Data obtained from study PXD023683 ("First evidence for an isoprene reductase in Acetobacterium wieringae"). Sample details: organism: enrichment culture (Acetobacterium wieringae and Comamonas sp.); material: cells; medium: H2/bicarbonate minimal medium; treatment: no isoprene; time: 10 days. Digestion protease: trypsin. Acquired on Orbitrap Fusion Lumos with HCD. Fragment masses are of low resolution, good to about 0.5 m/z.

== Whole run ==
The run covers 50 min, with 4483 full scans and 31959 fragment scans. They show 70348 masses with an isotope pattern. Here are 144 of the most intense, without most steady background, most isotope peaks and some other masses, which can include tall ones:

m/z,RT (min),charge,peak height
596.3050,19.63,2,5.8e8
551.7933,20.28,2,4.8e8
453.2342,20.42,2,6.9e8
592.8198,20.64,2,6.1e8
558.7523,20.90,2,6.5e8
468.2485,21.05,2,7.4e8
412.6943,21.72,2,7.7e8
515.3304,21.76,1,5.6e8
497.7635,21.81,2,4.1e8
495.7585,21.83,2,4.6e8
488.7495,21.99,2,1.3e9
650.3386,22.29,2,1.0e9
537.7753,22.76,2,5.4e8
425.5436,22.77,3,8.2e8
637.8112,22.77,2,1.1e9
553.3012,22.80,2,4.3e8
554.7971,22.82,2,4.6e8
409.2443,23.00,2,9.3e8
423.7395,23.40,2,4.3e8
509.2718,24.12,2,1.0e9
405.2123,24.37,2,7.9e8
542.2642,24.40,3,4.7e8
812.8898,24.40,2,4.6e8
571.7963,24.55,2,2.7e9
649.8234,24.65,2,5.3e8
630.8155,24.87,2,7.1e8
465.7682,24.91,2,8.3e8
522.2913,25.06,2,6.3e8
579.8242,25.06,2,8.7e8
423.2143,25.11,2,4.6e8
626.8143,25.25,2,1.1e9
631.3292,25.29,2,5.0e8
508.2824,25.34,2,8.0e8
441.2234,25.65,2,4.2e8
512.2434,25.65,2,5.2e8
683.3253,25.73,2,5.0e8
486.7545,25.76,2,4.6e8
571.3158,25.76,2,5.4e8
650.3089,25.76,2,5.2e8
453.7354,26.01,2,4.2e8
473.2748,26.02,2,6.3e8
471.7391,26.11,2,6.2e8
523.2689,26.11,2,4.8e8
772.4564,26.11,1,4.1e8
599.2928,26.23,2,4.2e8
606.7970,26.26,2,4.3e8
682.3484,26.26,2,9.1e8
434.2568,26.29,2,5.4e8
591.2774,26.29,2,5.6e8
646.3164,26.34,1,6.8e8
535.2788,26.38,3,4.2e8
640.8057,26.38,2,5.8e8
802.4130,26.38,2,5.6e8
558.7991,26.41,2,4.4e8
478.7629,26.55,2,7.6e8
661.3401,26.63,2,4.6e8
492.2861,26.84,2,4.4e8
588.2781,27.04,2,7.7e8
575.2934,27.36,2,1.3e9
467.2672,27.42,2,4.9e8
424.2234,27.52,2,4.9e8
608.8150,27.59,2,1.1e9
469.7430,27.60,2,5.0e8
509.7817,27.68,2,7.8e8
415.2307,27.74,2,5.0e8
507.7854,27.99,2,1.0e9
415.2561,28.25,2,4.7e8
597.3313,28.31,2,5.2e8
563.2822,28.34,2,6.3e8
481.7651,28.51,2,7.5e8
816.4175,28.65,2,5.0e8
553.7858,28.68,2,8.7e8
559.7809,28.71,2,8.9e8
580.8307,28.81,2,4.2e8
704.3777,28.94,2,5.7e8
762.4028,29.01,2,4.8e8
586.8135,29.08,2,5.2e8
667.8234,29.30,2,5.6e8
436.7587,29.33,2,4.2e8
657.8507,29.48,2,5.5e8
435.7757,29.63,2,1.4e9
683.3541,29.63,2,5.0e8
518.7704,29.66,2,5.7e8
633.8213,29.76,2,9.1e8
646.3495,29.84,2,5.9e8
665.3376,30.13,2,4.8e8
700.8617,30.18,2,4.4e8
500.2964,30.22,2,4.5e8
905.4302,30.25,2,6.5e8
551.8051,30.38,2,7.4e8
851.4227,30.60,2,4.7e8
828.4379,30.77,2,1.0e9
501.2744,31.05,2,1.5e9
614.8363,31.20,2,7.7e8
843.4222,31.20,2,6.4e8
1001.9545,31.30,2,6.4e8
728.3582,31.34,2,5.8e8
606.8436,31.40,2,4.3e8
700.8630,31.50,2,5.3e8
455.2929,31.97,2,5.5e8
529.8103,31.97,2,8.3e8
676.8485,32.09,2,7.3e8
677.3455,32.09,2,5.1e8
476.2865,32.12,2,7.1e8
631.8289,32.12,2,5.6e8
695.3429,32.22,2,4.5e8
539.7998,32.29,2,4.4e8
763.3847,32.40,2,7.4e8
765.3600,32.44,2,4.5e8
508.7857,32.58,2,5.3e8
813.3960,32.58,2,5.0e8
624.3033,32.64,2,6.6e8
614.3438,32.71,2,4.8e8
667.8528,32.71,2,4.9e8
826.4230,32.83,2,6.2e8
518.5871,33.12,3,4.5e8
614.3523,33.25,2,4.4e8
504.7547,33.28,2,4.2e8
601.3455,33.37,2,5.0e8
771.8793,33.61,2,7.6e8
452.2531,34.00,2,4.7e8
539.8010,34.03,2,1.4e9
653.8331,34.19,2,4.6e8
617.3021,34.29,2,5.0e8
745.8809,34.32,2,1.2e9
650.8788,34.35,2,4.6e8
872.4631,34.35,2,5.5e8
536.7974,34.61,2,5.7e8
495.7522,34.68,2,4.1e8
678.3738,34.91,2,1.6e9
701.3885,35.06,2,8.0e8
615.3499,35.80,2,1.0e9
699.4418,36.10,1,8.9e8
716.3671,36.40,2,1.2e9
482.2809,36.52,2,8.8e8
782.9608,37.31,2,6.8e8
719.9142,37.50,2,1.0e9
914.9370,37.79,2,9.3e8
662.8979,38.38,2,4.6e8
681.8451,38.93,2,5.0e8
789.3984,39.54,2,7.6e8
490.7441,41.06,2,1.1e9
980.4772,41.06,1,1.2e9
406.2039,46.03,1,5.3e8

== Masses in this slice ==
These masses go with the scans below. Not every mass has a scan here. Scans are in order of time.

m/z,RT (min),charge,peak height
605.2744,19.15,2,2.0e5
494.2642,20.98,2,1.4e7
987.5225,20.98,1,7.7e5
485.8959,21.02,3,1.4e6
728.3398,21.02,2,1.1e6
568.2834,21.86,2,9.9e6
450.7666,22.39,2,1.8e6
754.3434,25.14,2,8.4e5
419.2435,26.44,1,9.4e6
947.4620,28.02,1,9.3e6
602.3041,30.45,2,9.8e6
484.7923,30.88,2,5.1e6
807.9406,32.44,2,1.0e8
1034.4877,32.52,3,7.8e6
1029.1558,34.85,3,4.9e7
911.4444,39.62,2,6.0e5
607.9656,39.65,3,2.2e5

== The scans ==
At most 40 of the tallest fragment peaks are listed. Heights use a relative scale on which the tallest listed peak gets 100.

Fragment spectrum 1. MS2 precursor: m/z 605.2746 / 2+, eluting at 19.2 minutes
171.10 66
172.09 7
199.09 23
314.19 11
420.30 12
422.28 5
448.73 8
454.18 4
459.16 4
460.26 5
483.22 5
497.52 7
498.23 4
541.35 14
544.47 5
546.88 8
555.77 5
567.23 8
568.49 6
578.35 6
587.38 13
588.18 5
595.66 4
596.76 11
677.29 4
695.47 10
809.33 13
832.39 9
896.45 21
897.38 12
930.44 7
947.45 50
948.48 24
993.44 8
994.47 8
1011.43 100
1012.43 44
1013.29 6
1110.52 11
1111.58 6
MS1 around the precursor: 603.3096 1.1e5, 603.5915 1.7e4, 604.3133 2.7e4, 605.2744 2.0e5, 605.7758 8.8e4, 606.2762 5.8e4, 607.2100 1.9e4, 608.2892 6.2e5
Proposed sequence: VVDSNQM(ox)TGDK (prob. 99%)
Annotated peaks:
171.10 → a2
199.09 → b2
314.19 → b3
420.30 → y4
448.73 → y8^2
498.23 → b5-NH3
546.88 → y10-H2O^2
555.77 → y10^2
567.23 → y5
677.29 → y6-H2O
695.47 → y6
809.33 → y7
896.45 → y8
897.38 → y8+i
930.44 → b9-H2O
948.48 → b9
993.44 → y9-H2O
994.47 → y9-NH3
1011.43 → y9
1012.43 → y9+i
1110.52 → y10
1111.58 → y10+i

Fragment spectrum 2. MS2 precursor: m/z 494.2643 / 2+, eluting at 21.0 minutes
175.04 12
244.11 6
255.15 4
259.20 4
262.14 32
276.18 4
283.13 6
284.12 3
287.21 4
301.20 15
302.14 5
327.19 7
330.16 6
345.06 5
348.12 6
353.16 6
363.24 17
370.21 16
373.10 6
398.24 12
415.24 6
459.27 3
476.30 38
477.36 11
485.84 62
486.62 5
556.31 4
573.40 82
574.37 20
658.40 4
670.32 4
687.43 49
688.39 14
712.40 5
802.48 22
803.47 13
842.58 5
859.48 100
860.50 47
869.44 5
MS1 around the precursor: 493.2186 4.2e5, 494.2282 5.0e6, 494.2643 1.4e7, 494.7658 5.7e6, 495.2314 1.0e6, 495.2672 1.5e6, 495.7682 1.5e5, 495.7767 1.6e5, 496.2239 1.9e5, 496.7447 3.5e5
Proposed sequence: KGDNPSITR (prob. 99%)
Annotated peaks:
175.04 → y1
259.20 → y2-NH3
276.18 → y2
283.13 → b3-H2O
287.21 → y5^2
301.20 → b3
398.24 → b4-NH3
415.24 → b4
459.27 → y4-NH3
476.30 → y4
477.36 → y4+i
556.31 → y5-NH3
573.40 → y5
574.37 → y5+i
670.32 → y6-NH3
687.43 → y6
688.39 → y6+i
712.40 → b7
802.48 → y7
803.47 → y7+i
859.48 → y8
860.50 → y8+i

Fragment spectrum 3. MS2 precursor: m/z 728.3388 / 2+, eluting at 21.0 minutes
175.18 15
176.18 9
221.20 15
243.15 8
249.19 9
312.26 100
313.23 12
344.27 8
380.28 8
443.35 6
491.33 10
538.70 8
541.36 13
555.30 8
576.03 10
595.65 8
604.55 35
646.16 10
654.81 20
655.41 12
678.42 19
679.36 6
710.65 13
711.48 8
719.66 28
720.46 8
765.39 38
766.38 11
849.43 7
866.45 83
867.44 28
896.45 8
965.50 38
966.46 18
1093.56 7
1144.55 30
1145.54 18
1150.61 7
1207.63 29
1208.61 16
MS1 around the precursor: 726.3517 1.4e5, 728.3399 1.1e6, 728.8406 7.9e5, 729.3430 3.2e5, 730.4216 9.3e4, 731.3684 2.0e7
Proposed sequence: FTGGQVTSHNDHR (prob. 99%)
Annotated peaks:
175.18 → y1
221.20 → a2
249.19 → b2
312.26 → y2
491.33 → b5
541.36 → y4
576.03 → y10^2
604.55 → y11^2
654.81 → y12^2
678.42 → y5
679.36 → y5+i
719.66 → prec-H2O^2
765.39 → y6
766.38 → y6+i
849.43 → y7-NH3
866.45 → y7
867.44 → y7+i
965.50 → y8
966.46 → y8+i
1093.56 → y9
1144.55 → b11
1145.54 → b11+i
1150.61 → y10
1207.63 → y11
1208.61 → y11+i

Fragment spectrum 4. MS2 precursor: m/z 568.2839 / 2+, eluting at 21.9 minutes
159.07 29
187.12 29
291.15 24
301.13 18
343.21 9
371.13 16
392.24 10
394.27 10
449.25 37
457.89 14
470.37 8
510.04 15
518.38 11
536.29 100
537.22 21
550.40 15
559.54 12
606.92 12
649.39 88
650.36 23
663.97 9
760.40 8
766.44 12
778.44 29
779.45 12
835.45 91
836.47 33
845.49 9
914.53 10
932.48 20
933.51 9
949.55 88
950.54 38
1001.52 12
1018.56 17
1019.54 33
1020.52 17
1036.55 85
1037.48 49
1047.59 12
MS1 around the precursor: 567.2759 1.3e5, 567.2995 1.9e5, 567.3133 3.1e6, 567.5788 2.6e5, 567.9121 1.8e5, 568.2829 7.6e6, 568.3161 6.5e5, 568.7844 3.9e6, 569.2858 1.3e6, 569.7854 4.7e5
Proposed sequence: VSNGELSGTSGK (prob. 99%)
Annotated peaks:
159.07 → a2
187.12 → b2
291.15 → y3
301.13 → b3
392.24 → y4
449.25 → y5
536.29 → y6
537.22 → y6+i
559.54 → prec-H2O^2
649.39 → y7
650.36 → y7+i
760.40 → y8-H2O
778.44 → y8
779.45 → y8+i
835.45 → y9
836.47 → y9+i
845.49 → b9
914.53 → b10-H2O
932.48 → b10
933.51 → b10+i
949.55 → y10
950.54 → y10+i
1018.56 → y11-H2O
1019.54 → y11-NH3
1020.52 → y11-NH3+i
1036.55 → y11
1037.48 → y11+i

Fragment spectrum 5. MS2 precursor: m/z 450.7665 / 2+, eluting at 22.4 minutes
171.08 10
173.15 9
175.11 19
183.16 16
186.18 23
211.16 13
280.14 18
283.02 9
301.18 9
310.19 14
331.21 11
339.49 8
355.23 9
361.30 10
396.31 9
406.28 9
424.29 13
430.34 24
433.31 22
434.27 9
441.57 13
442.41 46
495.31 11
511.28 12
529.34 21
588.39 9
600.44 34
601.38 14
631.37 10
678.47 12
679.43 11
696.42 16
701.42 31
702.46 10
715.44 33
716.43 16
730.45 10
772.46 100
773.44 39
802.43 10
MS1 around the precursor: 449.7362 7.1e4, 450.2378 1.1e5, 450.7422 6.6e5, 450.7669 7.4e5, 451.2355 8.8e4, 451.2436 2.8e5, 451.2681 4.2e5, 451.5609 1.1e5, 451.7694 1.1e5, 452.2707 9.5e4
Proposed sequence: KGDAVVVGR (prob. 99%)
Annotated peaks:
175.11 → y1
186.18 → b2
301.18 → b3
331.21 → y3
355.23 → b4-NH3
430.34 → y4
529.34 → y5
600.44 → y6
601.38 → y6+i
715.44 → y7
716.43 → y7+i
772.46 → y8
773.44 → y8+i

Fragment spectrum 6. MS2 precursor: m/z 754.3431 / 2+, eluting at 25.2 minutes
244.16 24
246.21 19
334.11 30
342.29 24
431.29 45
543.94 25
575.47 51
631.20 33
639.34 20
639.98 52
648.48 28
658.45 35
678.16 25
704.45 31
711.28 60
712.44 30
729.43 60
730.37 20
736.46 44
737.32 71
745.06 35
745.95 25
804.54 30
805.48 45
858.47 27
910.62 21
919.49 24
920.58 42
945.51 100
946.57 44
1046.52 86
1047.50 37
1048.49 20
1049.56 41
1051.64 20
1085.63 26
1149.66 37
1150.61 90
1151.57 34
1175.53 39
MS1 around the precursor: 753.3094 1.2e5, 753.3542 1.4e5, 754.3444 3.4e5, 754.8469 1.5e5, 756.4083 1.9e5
Proposed sequence: SMNETSEANINAAR (prob. 99%)
Annotated peaks:
246.21 → y2
431.29 → y4
658.45 → y6
729.43 → y7
730.37 → y7+i
745.06 → prec-H2O^2
858.47 → y8
945.51 → y9
946.57 → y9+i
1046.52 → y10
1047.50 → y10+i
1175.53 → y11

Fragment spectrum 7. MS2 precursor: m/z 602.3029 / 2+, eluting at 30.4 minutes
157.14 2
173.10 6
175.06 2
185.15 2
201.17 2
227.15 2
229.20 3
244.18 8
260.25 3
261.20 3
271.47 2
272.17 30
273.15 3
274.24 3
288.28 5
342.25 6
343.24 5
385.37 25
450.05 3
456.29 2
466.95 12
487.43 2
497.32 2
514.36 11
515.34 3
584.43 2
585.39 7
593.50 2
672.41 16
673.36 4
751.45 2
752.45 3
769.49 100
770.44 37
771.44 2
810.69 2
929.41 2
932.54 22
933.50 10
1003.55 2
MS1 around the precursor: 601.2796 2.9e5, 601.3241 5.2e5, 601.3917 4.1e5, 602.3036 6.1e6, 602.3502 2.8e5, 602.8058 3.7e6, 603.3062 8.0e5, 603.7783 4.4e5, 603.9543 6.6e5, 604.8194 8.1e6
Proposed sequence: DGVYPSAPEIR (prob. 99%)
Annotated peaks:
157.14 → y1-H2O
173.10 → b2
175.06 → y1
244.18 → a3
272.17 → b3
288.28 → y2
385.37 → y7^2
466.95 → y8^2
497.32 → y4-NH3
514.36 → y4
515.34 → y4+i
585.39 → y5
593.50 → prec-H2O^2
672.41 → y6
751.45 → y7-H2O
752.45 → y7-NH3
769.49 → y7
770.44 → y7+i
932.54 → y8
933.50 → y8+i

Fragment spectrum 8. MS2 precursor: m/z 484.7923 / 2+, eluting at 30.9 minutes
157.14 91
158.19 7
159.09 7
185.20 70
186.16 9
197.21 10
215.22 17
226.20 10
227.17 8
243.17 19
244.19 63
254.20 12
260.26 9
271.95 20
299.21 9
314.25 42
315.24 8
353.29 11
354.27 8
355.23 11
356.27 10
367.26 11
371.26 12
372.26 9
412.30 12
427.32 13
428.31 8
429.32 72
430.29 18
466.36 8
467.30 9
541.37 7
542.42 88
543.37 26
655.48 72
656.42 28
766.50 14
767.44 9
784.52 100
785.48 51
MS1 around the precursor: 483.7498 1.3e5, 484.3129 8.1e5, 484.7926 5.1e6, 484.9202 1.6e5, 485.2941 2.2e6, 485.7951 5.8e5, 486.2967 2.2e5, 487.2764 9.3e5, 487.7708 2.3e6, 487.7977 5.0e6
Proposed sequence: ALEIIGQPK (prob. 99%)
Annotated peaks:
157.14 → a2
185.20 → b2
215.22 → y4^2
226.20 → y2-H2O
244.19 → y2
271.95 → y5^2
314.25 → b3
355.23 → y3-NH3
372.26 → y3
412.30 → y4-NH3
427.32 → b4
429.32 → y4
430.29 → y4+i
542.42 → y5
543.37 → y5+i
655.48 → y6
656.42 → y6+i
766.50 → y7-H2O
784.52 → y7
785.48 → y7+i

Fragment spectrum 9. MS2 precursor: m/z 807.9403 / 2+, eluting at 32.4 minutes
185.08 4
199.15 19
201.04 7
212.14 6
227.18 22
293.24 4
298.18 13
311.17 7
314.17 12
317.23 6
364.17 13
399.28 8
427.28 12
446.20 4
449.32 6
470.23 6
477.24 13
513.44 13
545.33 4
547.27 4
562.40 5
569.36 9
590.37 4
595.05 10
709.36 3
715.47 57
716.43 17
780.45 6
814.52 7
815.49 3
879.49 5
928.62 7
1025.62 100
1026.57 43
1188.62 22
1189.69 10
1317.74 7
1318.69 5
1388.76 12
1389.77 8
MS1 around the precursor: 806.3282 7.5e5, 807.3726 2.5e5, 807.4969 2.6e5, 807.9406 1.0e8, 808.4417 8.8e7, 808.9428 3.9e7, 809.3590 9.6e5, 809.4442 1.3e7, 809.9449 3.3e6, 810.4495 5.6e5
Proposed sequence: ILAEYPNVPATEAVK (prob. 99%)
Annotated peaks:
199.15 → a2
227.18 → b2
298.18 → b3
317.23 → y3
399.28 → a4
427.28 → b4
446.20 → y4
513.44 → y10^2
547.27 → y5
562.40 → a5
590.37 → b5
595.05 → y11^2
715.47 → y7
716.43 → y7+i
814.52 → y8
815.49 → y8+i
928.62 → y9
1025.62 → y10
1026.57 → y10+i
1188.62 → y11
1189.69 → y11+i
1317.74 → y12
1318.69 → y12+i
1388.76 → y13
1389.77 → y13+i

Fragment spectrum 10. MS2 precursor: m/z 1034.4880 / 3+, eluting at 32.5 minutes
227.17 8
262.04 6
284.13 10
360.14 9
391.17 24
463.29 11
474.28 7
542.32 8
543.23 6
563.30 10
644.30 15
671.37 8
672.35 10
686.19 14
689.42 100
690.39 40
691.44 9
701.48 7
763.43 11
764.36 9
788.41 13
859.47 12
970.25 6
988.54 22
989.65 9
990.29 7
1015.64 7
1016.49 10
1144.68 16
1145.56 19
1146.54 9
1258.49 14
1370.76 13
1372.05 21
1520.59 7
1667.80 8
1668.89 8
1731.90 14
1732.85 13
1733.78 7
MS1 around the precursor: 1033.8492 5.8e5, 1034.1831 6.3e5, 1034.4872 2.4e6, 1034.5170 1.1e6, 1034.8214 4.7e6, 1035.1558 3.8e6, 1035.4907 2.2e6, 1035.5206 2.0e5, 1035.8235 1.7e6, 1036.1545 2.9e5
Proposed sequence: LVM(ox)NLGYSHPVEMEDPEGVEAVPETNTK (prob. 90%)
Annotated peaks:
360.14 → b3
463.29 → y4
474.28 → b4
644.30 → b6
671.37 → y6-H2O
672.35 → y6-NH3
686.19 → y13^2
689.42 → y6
690.39 → y6+i
788.41 → y7
859.47 → y8
988.54 → y9
989.65 → y9+i
1144.68 → y11
1258.49 → y23^2
1370.76 → y13
1372.05 → y25^2
1731.90 → b15
1732.85 → b15+i

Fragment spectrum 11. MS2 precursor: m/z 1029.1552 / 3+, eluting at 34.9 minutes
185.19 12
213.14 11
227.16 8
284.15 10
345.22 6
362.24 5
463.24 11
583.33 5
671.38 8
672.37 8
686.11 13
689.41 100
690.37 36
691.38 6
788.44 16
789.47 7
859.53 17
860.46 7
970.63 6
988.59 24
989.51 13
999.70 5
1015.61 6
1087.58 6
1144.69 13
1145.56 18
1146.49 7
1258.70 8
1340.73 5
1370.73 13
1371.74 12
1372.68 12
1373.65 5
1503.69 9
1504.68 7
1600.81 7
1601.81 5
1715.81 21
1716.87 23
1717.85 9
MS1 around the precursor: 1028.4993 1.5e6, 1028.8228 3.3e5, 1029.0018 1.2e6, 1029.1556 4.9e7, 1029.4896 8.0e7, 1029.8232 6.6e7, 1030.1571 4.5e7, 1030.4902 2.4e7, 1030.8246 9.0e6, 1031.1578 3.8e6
Relative to scan 10, this peptide measures about 16.00 Da lighter. The peaks in common include scan 10's y4, y6, y7, y8, y9, y11, y13 and y13^2. Shifted by that mass: scan 10's b15 to 1715.81.
Proposed sequence: LVMNLGYSHPVEMEDPEGVEAVPETNTK (prob. 99%)
Annotated peaks:
185.19 → a2
213.14 → b2
362.24 → y3
463.24 → y4
671.38 → y6-H2O
672.37 → y6-NH3
686.11 → y13^2
689.41 → y6
690.37 → y6+i
788.44 → y7
789.47 → y7+i
859.53 → y8
970.63 → y9-H2O
988.59 → y9
989.51 → y9+i
1015.61 → b9
1087.58 → y10
1144.69 → y11
1340.73 → b12
1370.73 → y13
1600.81 → b14
1601.81 → b14+i
1715.81 → b15
1716.87 → b15+i

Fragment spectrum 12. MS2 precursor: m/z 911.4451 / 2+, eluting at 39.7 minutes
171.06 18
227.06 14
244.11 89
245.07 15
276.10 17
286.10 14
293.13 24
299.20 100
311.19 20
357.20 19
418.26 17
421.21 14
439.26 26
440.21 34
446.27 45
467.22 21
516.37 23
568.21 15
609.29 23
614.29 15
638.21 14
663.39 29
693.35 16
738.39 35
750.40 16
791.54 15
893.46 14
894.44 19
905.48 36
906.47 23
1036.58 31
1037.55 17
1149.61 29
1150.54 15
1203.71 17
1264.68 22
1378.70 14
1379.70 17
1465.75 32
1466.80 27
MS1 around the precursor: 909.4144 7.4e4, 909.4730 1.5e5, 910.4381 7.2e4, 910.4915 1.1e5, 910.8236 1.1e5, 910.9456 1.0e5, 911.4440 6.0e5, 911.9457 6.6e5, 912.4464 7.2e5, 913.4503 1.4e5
Proposed sequence: DQLSNDLMNQFQQLK (prob. 99%)
Annotated peaks:
227.06 → b2-NH3
244.11 → b2
357.20 → b3
516.37 → y4
663.39 → y5
791.54 → y6
905.48 → y7
906.47 → y7+i
1036.58 → y8
1037.55 → y8+i
1149.61 → y9
1150.54 → y9+i
1264.68 → y10
1378.70 → y11
1465.75 → y12
1466.80 → y12+i

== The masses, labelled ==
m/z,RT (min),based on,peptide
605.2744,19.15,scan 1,VVDSNQM(ox)TGDK
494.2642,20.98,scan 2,KGDNPSITR
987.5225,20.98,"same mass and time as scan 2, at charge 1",KGDNPSITR
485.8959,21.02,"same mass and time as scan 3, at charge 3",FTGGQVTSHNDHR
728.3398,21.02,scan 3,FTGGQVTSHNDHR
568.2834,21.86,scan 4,VSNGELSGTSGK
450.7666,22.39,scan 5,KGDAVVVGR
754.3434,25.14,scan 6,SMNETSEANINAAR
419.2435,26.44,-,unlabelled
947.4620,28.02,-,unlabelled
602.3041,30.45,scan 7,DGVYPSAPEIR
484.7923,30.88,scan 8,ALEIIGQPK
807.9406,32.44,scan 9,ILAEYPNVPATEAVK
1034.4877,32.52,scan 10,LVM(ox)NLGYSHPVEMEDPEGVEAVPETNTK
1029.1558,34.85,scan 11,LVMNLGYSHPVEMEDPEGVEAVPETNTK
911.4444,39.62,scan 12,DQLSNDLMNQFQQLK
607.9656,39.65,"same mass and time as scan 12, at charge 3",DQLSNDLMNQFQQLK